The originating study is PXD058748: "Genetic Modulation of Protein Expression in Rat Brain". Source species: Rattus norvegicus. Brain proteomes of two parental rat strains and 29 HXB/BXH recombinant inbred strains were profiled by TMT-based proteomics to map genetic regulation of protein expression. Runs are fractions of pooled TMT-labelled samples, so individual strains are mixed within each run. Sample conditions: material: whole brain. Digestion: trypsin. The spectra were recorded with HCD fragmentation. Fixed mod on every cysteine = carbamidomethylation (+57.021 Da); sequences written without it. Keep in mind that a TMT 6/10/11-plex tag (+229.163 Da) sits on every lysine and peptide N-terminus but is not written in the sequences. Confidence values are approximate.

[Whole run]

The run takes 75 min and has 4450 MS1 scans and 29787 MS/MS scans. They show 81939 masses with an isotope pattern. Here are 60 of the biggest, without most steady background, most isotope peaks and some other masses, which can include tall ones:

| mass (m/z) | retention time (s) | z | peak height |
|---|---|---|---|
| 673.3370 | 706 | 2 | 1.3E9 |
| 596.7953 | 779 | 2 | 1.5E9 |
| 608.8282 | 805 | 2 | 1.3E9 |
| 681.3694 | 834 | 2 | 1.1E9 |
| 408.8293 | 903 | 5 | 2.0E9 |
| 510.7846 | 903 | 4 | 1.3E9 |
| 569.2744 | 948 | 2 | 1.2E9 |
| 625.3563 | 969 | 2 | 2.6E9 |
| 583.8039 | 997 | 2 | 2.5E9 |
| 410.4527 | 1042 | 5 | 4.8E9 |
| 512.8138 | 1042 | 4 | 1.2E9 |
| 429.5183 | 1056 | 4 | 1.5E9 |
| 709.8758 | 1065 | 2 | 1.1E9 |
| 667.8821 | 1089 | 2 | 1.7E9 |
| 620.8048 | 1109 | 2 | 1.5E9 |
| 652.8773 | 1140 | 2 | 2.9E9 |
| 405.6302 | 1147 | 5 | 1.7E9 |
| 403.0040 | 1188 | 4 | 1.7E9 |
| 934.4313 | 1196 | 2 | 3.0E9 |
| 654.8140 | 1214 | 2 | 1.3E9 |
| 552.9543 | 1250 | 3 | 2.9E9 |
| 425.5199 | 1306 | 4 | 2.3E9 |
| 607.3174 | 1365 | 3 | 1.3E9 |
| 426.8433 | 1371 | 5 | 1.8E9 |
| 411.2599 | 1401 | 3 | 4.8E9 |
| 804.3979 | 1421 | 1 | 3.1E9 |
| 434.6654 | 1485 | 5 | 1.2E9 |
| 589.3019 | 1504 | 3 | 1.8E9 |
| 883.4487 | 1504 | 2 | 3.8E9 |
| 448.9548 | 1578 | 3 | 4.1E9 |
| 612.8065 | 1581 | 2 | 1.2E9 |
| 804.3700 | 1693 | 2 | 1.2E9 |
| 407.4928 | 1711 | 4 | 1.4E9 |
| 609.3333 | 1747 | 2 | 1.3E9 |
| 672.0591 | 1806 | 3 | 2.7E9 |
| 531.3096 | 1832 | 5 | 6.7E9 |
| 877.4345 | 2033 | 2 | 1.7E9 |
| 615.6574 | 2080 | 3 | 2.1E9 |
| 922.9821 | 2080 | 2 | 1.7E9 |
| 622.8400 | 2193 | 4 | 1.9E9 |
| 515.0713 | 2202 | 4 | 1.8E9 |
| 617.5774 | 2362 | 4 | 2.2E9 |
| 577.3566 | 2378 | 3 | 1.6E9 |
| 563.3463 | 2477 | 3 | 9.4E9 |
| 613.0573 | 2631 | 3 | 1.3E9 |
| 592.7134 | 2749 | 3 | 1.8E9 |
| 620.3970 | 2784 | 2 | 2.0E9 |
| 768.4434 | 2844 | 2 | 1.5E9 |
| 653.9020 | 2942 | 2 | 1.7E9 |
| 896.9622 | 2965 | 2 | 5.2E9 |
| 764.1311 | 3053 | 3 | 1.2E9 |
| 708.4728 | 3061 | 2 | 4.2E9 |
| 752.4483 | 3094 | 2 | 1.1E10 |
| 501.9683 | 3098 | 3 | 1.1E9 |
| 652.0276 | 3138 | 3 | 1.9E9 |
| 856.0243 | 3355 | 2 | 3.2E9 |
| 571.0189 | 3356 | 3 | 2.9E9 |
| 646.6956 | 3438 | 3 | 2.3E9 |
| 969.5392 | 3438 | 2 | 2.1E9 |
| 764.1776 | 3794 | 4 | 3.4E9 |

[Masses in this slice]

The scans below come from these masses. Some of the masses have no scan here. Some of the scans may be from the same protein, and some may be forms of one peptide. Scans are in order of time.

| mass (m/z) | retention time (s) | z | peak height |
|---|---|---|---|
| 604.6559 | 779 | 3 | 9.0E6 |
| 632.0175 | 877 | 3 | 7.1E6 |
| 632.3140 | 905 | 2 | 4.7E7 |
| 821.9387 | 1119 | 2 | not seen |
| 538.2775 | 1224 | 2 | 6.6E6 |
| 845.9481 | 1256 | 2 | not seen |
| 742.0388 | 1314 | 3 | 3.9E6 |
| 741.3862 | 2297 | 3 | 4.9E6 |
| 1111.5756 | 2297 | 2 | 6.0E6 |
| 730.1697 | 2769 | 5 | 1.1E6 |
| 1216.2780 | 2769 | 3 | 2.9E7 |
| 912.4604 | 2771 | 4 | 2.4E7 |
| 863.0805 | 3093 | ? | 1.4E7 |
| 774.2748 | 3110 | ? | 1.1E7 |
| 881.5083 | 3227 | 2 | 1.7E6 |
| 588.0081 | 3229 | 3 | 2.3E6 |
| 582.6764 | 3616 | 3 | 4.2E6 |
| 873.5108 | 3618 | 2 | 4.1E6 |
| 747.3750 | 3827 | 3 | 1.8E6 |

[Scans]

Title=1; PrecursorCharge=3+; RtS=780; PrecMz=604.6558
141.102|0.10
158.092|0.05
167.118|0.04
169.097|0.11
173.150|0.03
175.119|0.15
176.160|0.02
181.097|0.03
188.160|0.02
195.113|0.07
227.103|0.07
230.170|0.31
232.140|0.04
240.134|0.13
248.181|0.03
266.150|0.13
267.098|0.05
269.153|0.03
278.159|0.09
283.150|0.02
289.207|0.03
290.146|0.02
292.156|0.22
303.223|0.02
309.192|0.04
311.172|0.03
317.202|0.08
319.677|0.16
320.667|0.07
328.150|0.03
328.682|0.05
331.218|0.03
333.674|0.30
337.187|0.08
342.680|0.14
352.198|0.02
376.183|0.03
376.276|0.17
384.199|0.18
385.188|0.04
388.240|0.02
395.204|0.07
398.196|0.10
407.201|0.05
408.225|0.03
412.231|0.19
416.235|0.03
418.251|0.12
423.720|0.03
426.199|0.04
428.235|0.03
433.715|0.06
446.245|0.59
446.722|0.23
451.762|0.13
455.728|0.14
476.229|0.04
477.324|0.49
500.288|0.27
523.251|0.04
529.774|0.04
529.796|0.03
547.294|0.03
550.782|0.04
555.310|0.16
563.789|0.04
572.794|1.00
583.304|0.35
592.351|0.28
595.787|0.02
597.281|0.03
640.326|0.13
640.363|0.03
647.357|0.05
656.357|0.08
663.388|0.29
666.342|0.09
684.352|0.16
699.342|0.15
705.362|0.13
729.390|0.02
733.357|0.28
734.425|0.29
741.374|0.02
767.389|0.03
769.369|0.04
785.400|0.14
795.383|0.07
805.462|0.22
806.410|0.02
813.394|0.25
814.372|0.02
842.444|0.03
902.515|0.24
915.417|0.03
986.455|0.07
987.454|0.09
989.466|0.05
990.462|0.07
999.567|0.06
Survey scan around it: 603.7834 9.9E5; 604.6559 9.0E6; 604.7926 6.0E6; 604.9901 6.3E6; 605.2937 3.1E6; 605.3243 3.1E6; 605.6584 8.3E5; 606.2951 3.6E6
Sequences that fit:
  SEHTEPPAAADTK, 99%
Assigned peaks: 141.10 internal PA-CO; 167.12 internal PP-CO; 169.10 internal PA; 195.11 internal PP; 227.10 internal EP; 230.17 whole tag; 240.13 internal PAA; 266.15 internal PPA; 283.15 b3-H2O^2+; 289.21 a1; 292.16 b3^2+; 311.17 internal PAAA; 317.20 b1; 328.15 internal TEP; 333.67 b4-H2O^2+; 337.19 internal PPAA; 342.68 b4^2+; 376.28 y1; 398.20 b5-H2O^2+; 407.20 b5^2+; 408.23 internal PPAAA; 418.25 a2; 426.20 internal PAAAD; 428.24 b2-H2O; 446.25 b2; 446.72 b6-H2O^2+; 451.76 y7^2+; 455.73 b6^2+; 477.32 y2; 500.29 y8^2+; 523.25 internal PPAAAD; 555.31 a3; 583.30 b3; 592.35 y3; 656.36 a4; 663.39 y4; 666.34 b4-H2O; 684.35 b4; 734.43 y5; 785.40 a5; 795.38 b5-H2O; 805.46 y6; 813.39 b5; 902.52 y7; 999.57 y8

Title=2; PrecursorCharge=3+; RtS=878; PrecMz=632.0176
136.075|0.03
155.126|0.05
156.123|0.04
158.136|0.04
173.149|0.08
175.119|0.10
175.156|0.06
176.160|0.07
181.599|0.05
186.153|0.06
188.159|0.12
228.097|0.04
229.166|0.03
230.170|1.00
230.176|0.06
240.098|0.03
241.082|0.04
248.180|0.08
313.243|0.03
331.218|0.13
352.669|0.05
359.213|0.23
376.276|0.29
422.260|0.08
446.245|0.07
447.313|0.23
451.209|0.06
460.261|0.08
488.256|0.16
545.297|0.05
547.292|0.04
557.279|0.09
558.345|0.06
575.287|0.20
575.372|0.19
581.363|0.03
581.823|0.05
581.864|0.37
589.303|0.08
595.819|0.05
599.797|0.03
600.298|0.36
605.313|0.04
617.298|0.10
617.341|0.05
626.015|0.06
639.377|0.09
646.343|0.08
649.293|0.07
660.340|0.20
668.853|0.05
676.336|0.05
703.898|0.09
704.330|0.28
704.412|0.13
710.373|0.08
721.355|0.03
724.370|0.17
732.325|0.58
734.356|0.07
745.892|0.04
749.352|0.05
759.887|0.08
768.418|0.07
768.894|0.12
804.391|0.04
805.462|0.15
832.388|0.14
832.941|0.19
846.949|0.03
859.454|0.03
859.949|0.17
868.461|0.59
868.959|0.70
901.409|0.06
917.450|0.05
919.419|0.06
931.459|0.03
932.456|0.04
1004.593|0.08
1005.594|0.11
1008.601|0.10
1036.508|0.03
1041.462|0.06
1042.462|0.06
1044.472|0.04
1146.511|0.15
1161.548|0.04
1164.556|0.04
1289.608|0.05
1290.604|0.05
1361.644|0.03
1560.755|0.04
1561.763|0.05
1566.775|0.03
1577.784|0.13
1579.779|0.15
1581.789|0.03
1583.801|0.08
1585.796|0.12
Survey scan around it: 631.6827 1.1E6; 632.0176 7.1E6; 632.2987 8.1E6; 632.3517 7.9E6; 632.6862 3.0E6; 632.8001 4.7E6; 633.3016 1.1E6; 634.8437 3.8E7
Sequences that fit:
  EEEDKTEQAK, 99%
Assigned peaks: 230.17 whole tag; 331.22 a1; 359.21 b1; 376.28 y1; 447.31 y2; 460.26 a2; 488.26 b2; 545.30 b5^2+; 558.35 y3-NH3; 575.37 y3; 581.86 y6^2+; 589.30 a3; 595.82 b6^2+; 617.30 b3; 626.02 prec-H2O^3+; 639.38 y7^2+; 660.34 b7^2+; 703.90 y8^2+; 704.33 a4; 704.41 y4; 724.37 b8^2+; 732.33 b4; 759.89 b9^2+; 768.42 y9^2+; 805.46 y5

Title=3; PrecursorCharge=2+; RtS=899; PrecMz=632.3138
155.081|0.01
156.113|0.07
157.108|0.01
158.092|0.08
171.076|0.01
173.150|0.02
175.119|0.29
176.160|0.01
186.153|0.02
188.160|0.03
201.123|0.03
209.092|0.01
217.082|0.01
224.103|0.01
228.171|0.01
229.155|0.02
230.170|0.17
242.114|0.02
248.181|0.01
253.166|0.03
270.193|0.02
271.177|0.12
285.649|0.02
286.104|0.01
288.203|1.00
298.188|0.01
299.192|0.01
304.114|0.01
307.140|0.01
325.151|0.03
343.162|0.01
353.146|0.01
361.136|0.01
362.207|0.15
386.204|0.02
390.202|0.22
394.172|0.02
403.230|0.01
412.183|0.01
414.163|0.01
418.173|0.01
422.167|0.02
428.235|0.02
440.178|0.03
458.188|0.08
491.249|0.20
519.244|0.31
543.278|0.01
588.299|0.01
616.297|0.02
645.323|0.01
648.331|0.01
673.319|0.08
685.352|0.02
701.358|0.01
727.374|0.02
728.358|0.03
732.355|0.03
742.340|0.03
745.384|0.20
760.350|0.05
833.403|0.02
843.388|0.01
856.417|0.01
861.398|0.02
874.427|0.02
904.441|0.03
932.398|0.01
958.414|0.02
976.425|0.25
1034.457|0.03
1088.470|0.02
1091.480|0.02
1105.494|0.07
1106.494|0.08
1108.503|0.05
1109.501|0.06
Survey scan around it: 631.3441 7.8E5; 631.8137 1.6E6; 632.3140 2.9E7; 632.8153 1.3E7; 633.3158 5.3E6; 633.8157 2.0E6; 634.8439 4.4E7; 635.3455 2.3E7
Sequences that fit:
  CEPGSTDLR, 99%
Assigned peaks: 155.08 internal PG; 157.11 y1-H2O; 158.09 y1-NH3; 175.12 y1; 217.08 internal TD; 224.10 internal PGS-H2O; 230.17 whole tag; 242.11 internal PGS; 270.19 y2-H2O; 271.18 y2-NH3; 286.10 internal STD-H2O; 288.20 y2; 304.11 internal STD; 343.16 internal PGST; 361.14 internal GSTD; 362.21 a1; 386.20 y3-NH3; 390.20 b1; 403.23 y3; 458.19 internal PGSTD; 491.25 a2; 519.24 b2; 588.30 a3; 616.30 b3; 645.32 a4; 648.33 y6; 673.32 b4; 727.37 y7-H2O; 728.36 y7-NH3; 732.36 a5; 742.34 b5-H2O; 745.38 y7; 760.35 b5; 833.40 a6; 843.39 b6-H2O; 856.42 y8-H2O; 861.40 b6; 874.43 y8; 958.41 b7-H2O; 976.43 b7

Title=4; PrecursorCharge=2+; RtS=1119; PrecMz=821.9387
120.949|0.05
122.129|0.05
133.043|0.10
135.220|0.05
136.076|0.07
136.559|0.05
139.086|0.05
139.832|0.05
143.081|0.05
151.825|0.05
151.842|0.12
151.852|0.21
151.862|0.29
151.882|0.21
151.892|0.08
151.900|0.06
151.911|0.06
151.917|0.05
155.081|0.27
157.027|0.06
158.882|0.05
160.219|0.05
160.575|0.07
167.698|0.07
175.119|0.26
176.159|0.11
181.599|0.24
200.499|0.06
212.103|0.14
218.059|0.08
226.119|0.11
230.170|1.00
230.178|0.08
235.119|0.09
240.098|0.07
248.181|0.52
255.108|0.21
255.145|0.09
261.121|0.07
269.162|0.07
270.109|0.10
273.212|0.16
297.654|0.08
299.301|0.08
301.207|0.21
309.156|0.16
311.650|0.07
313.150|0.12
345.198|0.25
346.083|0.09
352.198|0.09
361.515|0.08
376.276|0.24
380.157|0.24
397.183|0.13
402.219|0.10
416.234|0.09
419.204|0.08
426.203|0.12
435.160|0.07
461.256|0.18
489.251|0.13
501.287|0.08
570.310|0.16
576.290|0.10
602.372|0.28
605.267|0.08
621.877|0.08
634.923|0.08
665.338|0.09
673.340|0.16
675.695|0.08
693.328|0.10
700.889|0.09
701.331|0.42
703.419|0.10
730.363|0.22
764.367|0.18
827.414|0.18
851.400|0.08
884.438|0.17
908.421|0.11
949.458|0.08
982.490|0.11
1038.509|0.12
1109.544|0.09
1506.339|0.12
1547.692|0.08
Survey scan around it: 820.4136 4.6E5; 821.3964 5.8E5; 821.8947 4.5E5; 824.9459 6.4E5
Sequences that fit:
  DGSPDAPATPEK, 99%
Assigned peaks: 230.17 whole tag; 345.20 b1; 376.28 y1; 402.22 b2; 461.26 a3; 489.25 b3; 602.37 y3; 673.34 a5; 701.33 b5; 703.42 y4

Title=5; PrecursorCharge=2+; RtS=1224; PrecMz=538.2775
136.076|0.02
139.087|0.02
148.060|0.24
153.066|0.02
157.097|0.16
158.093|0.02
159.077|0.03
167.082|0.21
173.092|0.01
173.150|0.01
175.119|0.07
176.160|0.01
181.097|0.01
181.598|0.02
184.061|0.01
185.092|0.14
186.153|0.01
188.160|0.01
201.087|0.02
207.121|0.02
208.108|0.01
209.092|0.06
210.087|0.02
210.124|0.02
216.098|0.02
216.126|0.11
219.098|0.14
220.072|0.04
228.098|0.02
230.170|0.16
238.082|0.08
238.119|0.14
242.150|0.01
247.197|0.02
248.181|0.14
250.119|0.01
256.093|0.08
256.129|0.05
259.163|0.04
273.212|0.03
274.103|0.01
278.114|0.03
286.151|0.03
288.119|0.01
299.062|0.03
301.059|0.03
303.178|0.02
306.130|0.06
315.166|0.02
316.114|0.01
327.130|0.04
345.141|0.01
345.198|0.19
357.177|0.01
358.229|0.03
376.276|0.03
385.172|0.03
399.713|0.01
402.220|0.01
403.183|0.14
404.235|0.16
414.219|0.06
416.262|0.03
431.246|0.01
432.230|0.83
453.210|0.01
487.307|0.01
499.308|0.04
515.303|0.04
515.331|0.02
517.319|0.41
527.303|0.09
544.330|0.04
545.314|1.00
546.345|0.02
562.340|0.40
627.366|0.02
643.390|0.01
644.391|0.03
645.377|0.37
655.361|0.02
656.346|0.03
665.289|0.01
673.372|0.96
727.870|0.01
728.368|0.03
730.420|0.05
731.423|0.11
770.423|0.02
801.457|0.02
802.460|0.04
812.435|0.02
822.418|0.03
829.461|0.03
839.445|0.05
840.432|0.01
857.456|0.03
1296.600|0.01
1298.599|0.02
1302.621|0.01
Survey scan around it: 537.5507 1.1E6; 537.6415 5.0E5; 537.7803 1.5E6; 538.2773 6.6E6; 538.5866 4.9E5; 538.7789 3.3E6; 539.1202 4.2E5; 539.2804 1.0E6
Sequences that fit:
  DSLQPSAE, 99%
Assigned peaks: 148.06 y1; 157.10 internal PS-CO; 159.08 internal SA; 167.08 internal PS-H2O; 185.09 internal PS; 201.09 y2-H2O; 219.10 y2; 230.17 whole tag; 238.12 internal PSA-H2O; 242.15 internal LQ; 256.13 internal PSA; 288.12 y3-H2O; 306.13 y3; 345.20 b1; 385.17 y4-H2O; 403.18 y4; 404.24 a2; 414.22 b2-H2O; 432.23 b2; 517.32 a3; 527.30 b3-H2O; 545.31 b3; 645.38 a4; 655.36 b4-H2O; 656.35 b4-NH3; 673.37 b4; 770.42 b5; 829.46 a6; 839.45 b6-H2O; 840.43 b6-NH3; 857.46 b6

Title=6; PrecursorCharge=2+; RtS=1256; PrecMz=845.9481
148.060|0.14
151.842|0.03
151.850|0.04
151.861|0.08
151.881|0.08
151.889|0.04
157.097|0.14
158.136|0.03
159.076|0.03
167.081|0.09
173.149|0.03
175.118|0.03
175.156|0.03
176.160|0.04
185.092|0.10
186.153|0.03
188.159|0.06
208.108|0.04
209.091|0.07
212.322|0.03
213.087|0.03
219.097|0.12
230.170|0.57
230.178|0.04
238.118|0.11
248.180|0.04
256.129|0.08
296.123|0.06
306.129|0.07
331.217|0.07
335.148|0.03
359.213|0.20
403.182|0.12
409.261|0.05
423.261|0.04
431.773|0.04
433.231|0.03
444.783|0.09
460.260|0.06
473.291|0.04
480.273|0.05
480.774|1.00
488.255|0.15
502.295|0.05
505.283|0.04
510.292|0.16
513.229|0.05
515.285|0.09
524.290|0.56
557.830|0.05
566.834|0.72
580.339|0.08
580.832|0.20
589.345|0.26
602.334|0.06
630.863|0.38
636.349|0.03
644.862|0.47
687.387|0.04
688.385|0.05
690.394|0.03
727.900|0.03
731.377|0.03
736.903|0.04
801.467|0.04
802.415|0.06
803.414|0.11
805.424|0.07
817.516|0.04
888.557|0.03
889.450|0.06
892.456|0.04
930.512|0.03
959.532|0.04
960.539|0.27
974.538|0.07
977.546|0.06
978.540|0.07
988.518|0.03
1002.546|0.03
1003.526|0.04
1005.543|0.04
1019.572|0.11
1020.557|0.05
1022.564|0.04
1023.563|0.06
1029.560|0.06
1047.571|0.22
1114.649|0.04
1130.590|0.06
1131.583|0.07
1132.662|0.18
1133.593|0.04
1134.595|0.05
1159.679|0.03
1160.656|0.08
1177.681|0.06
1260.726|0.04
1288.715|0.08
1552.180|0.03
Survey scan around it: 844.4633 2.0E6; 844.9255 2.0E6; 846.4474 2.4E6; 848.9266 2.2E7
Compared with scan 5, this peptide measures about 615.34 Da heavier. Recurring here: that scan's y1, y2, y3 and y4. Shifted by that mass: that scan's b1 to 960.54 (b4 here), b2 to 1047.57 (b5 here), b3 to 1160.66 (b6 here), b4 to 1288.72 (b7 here).
Sequences that fit:
  EEKDSLQPSAE, 99%
Assigned peaks: 148.06 y1; 219.10 y2; 230.17 whole tag; 238.12 internal PSA-H2O; 256.13 internal PSA; 306.13 y3; 331.22 a1; 359.21 b1; 403.18 y4; 460.26 a2; 488.26 b2; 513.23 y5-H2O; 515.29 b5-H2O^2+; 524.29 b5^2+; 580.83 b6^2+; 602.33 internal EKD; 636.35 b7-NH3^2+; 644.86 b7^2+; 727.90 b9-H2O^2+; 736.90 b9^2+; 817.52 a3; 960.54 b4; 1019.57 a5; 1029.56 b5-H2O; 1047.57 b5; 1132.66 a6; 1160.66 b6; 1260.73 a7; 1288.72 b7

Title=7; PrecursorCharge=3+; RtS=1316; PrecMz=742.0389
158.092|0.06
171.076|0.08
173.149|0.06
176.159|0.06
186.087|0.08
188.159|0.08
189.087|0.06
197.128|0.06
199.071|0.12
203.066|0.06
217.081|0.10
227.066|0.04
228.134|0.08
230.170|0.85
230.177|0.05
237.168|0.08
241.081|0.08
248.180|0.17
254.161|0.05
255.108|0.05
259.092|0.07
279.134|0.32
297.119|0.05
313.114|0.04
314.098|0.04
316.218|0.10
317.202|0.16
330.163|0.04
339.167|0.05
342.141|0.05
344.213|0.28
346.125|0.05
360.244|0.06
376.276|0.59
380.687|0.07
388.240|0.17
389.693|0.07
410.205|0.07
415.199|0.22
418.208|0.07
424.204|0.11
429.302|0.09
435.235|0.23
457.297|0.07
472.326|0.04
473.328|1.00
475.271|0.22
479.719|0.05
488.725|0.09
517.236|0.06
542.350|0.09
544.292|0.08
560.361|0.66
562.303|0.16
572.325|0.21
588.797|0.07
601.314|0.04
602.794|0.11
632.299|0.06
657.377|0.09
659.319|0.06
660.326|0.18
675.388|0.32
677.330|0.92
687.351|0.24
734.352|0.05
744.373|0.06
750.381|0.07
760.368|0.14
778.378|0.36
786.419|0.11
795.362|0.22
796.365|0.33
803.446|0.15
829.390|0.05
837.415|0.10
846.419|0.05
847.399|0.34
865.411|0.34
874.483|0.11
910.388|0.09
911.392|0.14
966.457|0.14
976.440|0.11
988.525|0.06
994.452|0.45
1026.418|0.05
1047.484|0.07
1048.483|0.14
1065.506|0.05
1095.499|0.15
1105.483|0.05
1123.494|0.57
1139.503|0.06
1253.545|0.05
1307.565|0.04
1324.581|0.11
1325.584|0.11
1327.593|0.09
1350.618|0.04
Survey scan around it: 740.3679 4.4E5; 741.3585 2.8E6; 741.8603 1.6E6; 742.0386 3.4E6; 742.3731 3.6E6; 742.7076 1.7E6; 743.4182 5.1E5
Sequences that fit:
  SASSDTSEELNAQDSPK, 99%
Assigned peaks: 158.09 internal NA-CO; 171.08 internal TS-H2O; 186.09 internal NA; 189.09 internal TS; 199.07 internal DT-H2O; 203.07 internal SD; 217.08 internal DT; 228.13 internal LN; 230.17 whole tag; 237.17 y2^2+; 241.08 internal EE-H2O; 259.09 internal EE; 317.20 b1; 346.13 internal SEE; 360.24 a2; 376.28 y1; 388.24 b2; 473.33 y2; 475.27 b3; 542.35 y3-H2O; 544.29 b4-H2O; 560.36 y3; 562.30 b4; 657.38 y4-H2O; 659.32 b5-H2O; 675.39 y4; 677.33 b5; 750.38 a6; 760.37 b6-H2O; 778.38 b6; 786.42 y5-NH3; 803.45 y5; 837.42 a7; 847.40 b7-H2O; 865.41 b7; 874.48 y6; 966.46 a8; 976.44 b8-H2O; 988.53 y7; 994.45 b8; 1095.50 a9; 1105.48 b9-H2O; 1123.49 b9; 1350.62 b11

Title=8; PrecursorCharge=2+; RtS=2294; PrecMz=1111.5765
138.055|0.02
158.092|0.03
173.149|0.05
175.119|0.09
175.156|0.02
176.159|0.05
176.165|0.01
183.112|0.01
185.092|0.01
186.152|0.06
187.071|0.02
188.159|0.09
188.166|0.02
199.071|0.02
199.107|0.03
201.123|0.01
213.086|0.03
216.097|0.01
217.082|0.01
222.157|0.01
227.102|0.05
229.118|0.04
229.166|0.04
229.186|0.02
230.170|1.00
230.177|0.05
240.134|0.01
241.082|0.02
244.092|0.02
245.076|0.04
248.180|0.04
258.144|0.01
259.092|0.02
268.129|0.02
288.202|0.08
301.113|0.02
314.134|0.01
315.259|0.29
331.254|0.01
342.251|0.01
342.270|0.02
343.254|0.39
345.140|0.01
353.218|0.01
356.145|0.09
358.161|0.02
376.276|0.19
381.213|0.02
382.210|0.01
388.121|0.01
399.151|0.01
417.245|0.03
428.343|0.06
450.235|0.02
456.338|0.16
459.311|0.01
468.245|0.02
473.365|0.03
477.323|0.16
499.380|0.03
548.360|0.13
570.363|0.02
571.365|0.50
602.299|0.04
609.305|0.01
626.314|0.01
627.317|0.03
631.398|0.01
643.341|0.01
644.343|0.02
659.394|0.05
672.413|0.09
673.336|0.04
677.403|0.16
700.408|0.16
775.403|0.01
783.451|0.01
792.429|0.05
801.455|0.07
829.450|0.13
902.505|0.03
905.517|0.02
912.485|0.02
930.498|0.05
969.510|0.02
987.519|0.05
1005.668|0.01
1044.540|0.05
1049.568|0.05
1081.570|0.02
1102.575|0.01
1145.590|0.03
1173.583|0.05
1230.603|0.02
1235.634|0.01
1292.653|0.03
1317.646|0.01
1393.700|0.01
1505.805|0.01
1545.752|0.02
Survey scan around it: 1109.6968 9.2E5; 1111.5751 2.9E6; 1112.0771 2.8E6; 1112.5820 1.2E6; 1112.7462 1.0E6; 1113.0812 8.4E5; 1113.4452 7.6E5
Sequences that fit:
  LLDEETGGEGSLDEATK, 99%
Assigned peaks: 183.11 internal SL-H2O; 187.07 internal GE; 201.12 internal SL; 216.10 internal TGG; 217.08 internal DE-CO; 229.12 internal LD; 230.17 whole tag; 240.13 internal GSL-H2O; 241.08 internal EE-H2O; 244.09 internal GGE; 245.08 internal DE; 258.14 internal GSL; 259.09 internal EE; 301.11 internal GGEG; 315.26 a1; 343.25 b1; 345.14 internal ETGG; 358.16 internal LDE; 376.28 y1; 428.34 a2; 456.34 b2; 459.31 y2-H2O; 477.32 y2; 548.36 y3; 571.37 b3; 659.39 y4-H2O; 672.41 a4; 677.40 y4; 700.41 b4; 775.40 y5-NH3; 792.43 y5; 801.46 a5; 829.45 b5; 902.51 a6; 905.52 y6; 912.49 b6-H2O; 930.50 b6; 969.51 b7-H2O; 987.52 b7; 1044.54 b8; 1049.57 y8; 1102.58 prec-H2O^2+; 1145.59 a9; 1173.58 b9; 1230.60 b10; 1235.63 y10; 1292.65 y11; 1317.65 b11; 1393.70 y12; 1545.75 b13

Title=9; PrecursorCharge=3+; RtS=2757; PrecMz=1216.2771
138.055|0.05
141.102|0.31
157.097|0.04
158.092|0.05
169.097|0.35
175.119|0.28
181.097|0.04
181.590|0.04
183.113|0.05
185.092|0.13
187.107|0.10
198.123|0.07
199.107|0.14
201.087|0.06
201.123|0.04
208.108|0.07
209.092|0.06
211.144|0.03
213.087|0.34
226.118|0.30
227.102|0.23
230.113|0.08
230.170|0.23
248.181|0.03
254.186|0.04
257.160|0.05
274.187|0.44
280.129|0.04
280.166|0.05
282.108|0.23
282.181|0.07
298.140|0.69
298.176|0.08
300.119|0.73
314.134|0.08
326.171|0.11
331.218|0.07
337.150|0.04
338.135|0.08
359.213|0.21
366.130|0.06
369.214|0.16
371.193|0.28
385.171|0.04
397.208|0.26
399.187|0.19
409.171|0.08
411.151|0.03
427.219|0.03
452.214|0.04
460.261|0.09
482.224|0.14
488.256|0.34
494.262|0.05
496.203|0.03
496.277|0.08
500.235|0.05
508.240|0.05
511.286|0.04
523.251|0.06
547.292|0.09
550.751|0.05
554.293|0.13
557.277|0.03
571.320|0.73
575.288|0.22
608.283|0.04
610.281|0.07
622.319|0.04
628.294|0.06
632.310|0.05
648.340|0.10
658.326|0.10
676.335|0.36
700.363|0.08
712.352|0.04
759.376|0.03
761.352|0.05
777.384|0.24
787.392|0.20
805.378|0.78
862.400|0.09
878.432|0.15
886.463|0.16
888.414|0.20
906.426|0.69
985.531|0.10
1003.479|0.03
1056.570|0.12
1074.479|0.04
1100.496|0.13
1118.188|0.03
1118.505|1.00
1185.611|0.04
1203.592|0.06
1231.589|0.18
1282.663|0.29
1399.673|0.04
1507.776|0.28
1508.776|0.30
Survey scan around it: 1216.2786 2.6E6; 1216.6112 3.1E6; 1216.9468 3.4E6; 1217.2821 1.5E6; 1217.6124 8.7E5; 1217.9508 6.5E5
Sequences that fit:
  EESTETPDIPAIPSDVTQPQPEAVVSEPAEVR, 99%
Assigned peaks: 141.10 internal PA-CO; 157.10 internal PS-CO; 158.09 y1-NH3; 169.10 internal PA; 175.12 y1; 181.10 internal TP-H2O; 183.11 internal VT-H2O; 185.09 internal PS; 187.11 internal VS; 198.12 internal QP-CO; 199.11 internal TP; 201.09 internal EA; 201.12 internal VT; 209.09 internal PE-H2O; 211.14 internal IP; 213.09 internal PD; 226.12 internal QP; 227.10 internal PE; 230.11 internal TQ; 230.17 whole tag; 257.16 y2-NH3; 274.19 y2; 280.13 internal PEA-H2O; 280.17 internal IPS-H2O; 282.11 internal PSD-H2O; 282.18 internal IPA; 298.14 internal PEA; 298.18 internal IPS; 300.12 internal PSD; 314.13 internal TPD; 326.17 internal PDI; 331.22 a1; 359.21 b1; 369.21 internal AIPS; 385.17 internal SEPA; 397.21 internal DIPA; 399.19 internal PSDV; 427.22 internal TPDI; 452.21 internal PQPE; 460.26 a2; 488.26 b2; 494.26 internal PDIPA; 496.28 internal PEAVV; 500.24 internal PSDVT; 523.25 internal PQPEA; 547.29 a3; 554.29 y5-NH3; 557.28 b3-H2O; 571.32 y5; 575.29 b3; 622.32 internal PQPEAV; 628.29 internal PSDVTQ; 648.34 a4; 658.33 b4-H2O; 676.34 b4; 700.36 y6; 777.38 a5; 787.39 y7; 805.38 b5; 878.43 a6; 886.46 y8; 888.41 b6-H2O; 906.43 b6; 985.53 y9; 1003.48 b7; 1056.57 y10; 1100.50 b8-H2O; 1118.51 b8; 1185.61 y11; 1203.59 a9; 1231.59 b9; 1282.66 y12; 1399.67 b11; 1507.78 y14; 1508.78 y14 M+1

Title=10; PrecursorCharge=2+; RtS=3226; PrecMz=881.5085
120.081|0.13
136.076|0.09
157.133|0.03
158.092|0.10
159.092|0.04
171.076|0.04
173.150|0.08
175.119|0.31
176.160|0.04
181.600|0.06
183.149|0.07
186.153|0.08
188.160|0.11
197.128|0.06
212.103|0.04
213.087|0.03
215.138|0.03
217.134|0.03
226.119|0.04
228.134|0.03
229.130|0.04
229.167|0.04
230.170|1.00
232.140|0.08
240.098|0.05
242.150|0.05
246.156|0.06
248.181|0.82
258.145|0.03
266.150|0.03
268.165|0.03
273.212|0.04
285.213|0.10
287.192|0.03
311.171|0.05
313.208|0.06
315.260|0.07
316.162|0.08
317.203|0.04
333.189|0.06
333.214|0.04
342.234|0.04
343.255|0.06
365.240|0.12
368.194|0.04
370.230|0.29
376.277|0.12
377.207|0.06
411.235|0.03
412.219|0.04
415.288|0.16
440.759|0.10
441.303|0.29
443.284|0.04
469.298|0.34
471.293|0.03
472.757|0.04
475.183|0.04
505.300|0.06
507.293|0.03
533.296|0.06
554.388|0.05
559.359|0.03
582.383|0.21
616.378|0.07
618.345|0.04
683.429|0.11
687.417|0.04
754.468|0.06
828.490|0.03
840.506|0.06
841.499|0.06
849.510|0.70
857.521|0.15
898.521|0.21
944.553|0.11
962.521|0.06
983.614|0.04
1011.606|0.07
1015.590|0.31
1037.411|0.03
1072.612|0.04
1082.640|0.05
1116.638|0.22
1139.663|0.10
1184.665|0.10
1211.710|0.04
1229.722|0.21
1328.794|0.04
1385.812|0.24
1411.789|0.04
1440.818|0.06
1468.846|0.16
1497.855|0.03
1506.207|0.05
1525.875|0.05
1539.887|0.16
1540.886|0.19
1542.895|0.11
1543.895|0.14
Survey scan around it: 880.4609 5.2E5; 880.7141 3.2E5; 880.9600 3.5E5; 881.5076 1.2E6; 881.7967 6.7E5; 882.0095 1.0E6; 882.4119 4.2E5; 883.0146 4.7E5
Sequences that fit:
  M[+15.9949]GVITASGLAGLLSAR, 99%
Assigned peaks: 158.09 y1-NH3; 175.12 y1; 229.13 y2-NH3; 230.17 whole tag; 242.15 internal GLA; 246.16 y2; 258.15 internal SGL; 316.16 y3-NH3; 333.19 y3; 370.23 b2-CH4SO; 377.21 b1; 469.30 b3-CH4SO; 505.30 a3; 533.30 b3; 559.36 y5; 582.38 b4-CH4SO; 616.38 y6; 683.43 b5-CH4SO; 687.42 y7; 754.47 b6-CH4SO; 841.50 b7-CH4SO; 849.51 prec-CH4SO^2+; 857.52 y9; 898.52 b8-CH4SO; 944.55 y10; 962.52 b8; 1011.61 b9-CH4SO; 1015.59 y11; 1082.64 b10-CH4SO; 1116.64 y12; 1139.66 b11-CH4SO; 1211.71 y13-H2O; 1229.72 y13; 1328.79 y14; 1385.81 y15

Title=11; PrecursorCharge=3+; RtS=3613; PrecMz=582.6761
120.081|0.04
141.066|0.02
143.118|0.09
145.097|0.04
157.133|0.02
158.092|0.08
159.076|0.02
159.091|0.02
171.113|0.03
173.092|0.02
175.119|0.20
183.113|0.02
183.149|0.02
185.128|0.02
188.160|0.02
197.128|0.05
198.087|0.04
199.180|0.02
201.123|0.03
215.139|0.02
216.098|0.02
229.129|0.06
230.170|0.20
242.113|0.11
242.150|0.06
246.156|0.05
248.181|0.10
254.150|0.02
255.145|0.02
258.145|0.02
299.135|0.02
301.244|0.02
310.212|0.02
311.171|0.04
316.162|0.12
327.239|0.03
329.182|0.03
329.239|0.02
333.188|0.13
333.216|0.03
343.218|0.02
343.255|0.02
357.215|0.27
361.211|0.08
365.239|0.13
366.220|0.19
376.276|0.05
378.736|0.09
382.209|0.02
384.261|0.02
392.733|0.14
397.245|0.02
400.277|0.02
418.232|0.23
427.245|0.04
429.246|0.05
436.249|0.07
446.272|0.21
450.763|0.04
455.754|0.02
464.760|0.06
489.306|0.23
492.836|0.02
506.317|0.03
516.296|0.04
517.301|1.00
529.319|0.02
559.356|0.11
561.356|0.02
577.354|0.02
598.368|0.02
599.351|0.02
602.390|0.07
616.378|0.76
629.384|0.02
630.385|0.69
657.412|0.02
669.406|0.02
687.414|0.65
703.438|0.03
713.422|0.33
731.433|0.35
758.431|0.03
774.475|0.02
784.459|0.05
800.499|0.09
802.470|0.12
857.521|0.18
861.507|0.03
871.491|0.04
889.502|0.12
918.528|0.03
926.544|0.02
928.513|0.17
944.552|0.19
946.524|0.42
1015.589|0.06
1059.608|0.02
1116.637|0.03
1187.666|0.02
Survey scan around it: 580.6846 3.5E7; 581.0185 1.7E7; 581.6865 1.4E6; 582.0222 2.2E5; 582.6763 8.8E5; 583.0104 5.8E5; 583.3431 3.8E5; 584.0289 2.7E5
Compared with scan 10, this peptide measures about 16.00 Da lighter. Recurring here: that scan's y3, y5, y6, y7, y9, y10, y11 and y12. Moved by the same mass: that scan's b1 to 361.21, b3 to 517.30, b8 to 946.52.
Sequences that fit:
  MGVITASGLAGLLSAR, 99%
Assigned peaks: 141.07 internal AS-H2O; 143.12 internal GL-CO; 145.10 internal TA-CO; 157.13 internal LA-CO; 158.09 y1-NH3; 159.08 internal AS; 171.11 internal GL; 173.09 internal TA; 175.12 y1; 183.11 internal LS-H2O; 185.13 internal LA; 197.13 internal IT-H2O; 198.09 internal ASG-H2O; 201.12 internal LS; 215.14 internal IT; 216.10 internal ASG; 229.13 y2-NH3; 230.17 whole tag; 242.15 internal GLA; 246.16 y2; 258.15 internal SGL; 316.16 y3-NH3; 329.18 internal ASGL; 333.19 y3; 333.22 a1; 361.21 b1; 418.23 b2; 429.25 y4-NH3; 446.27 y4; 489.31 a3; 517.30 b3; 559.36 y5; 598.37 y6-H2O; 599.35 y6-NH3; 602.39 a4; 616.38 y6; 630.39 b4; 669.41 y7-H2O; 687.41 y7; 703.44 a5; 713.42 b5-H2O; 731.43 b5; 774.48 a6; 784.46 b6-H2O; 800.50 y8; 802.47 b6; 857.52 y9; 861.51 a7; 871.49 b7-H2O; 889.50 b7; 918.53 a8; 926.54 y10-H2O; 928.51 b8-H2O; 944.55 y10; 946.52 b8; 1015.59 y11; 1059.61 b9; 1116.64 y12; 1187.67 b11

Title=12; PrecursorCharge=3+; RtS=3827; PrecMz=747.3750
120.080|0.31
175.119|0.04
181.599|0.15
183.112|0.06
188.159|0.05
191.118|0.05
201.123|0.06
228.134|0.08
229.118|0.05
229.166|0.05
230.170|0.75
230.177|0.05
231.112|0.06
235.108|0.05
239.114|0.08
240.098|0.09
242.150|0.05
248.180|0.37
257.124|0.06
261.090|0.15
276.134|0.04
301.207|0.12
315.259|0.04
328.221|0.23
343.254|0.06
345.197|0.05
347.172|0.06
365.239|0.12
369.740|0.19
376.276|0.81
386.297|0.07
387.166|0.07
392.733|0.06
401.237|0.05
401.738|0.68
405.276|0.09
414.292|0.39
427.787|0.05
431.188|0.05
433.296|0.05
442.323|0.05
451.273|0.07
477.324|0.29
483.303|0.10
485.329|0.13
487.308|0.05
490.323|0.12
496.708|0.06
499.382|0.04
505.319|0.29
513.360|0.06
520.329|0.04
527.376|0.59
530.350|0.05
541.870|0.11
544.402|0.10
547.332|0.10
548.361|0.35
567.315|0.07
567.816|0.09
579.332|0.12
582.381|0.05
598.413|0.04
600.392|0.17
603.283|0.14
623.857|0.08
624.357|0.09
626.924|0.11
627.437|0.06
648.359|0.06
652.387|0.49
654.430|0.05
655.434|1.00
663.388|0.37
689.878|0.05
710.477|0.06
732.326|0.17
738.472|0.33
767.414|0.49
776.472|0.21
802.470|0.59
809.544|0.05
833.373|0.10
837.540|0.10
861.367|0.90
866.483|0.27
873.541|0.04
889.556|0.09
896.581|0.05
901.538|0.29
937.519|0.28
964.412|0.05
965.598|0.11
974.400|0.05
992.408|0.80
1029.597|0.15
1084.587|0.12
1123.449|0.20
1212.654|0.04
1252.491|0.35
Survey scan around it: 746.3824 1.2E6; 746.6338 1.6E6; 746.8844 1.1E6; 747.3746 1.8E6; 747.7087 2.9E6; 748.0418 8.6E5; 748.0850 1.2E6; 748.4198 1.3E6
Sequences that fit:
  DEEEEMMEVLLDATK, 99%
Assigned peaks: 230.17 whole tag; 345.20 b1; 376.28 y1; 477.32 y2; 530.35 y3-H2O; 548.36 y3; 603.28 b3; 663.39 y4; 732.33 b4; 776.47 y5; 833.37 a5; 861.37 b5; 889.56 y6; 964.41 a6; 974.40 b6-H2O; 992.41 b6; 1123.45 b7; 1252.49 b8
Another precursor seems to contribute: ALLQM[+15.9949]VQQFAVDFEK, charge 3, m/z 747.75; its peaks: 414.29 b2; 505.32 y2; 527.38 b3; 652.39 y3; 655.43 b4; 767.41 y4; 802.47 b5; 866.48 y5; 901.54 b6; 937.52 y6; 1029.60 b7; 1084.59 y7; 1212.65 y8

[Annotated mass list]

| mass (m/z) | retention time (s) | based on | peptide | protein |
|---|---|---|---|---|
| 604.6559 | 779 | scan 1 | SEHTEPPAAADTK | Nherf1 |
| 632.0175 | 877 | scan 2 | EEEDKTEQAK | Map2 |
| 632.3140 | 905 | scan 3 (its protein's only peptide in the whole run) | CEPGSTDLR | Sgip1 (rests on one peptide) |
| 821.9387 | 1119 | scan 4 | DGSPDAPATPEK | Map2 |
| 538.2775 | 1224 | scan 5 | DSLQPSAE | Thrap3 |
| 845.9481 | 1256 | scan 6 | EEKDSLQPSAE | Thrap3 |
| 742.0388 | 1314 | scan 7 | SASSDTSEELNAQDSPK | Nherf1 |
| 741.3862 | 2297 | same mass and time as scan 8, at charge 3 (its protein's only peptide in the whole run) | LLDEETGGEGSLDEATK | Palm3 (rests on one peptide) |
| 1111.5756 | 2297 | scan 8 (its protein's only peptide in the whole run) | LLDEETGGEGSLDEATK | Palm3 (rests on one peptide) |
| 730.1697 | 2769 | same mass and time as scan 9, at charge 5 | EESTETPDIPAIPSDVTQPQPEAVVSEPAEVR | Map2 |
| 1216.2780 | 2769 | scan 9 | EESTETPDIPAIPSDVTQPQPEAVVSEPAEVR | Map2 |
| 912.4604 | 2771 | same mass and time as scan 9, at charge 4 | EESTETPDIPAIPSDVTQPQPEAVVSEPAEVR | Map2 |
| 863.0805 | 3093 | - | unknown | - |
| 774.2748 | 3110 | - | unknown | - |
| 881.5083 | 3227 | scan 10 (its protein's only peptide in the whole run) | M[+15.9949]GVITASGLAGLLSAR | Apool (rests on one peptide) |
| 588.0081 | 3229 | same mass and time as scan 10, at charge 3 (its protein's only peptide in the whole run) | M[+15.9949]GVITASGLAGLLSAR | Apool (rests on one peptide) |
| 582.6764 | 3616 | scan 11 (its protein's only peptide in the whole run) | MGVITASGLAGLLSAR | Apool (rests on one peptide) |
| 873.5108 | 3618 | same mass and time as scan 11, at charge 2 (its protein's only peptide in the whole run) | MGVITASGLAGLLSAR | Apool (rests on one peptide) |
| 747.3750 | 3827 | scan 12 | DEEEEMMEVLLDATK | Tnr |

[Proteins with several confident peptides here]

- Scans 1 and 7: 2 peptides of Na(+)/H(+) exchange regulatory cofactor NHE-RF1 (Nherf1, Q9JJ19). These scans cover residues 117-129 and 285-301 of its 356 residues.
- Scans 2, 4 and 9: 3 peptides of Microtubule-associated protein 2 (Map2, P15146). These scans cover residues 768-777, 1209-1240 and 1351-1362 of its 1861 residues.
- Scans 5 and 6: 2 peptides of Thyroid hormone receptor-associated protein 3 (Thrap3, Q5M7V8). These scans cover residues 941-951 of its 951 residues.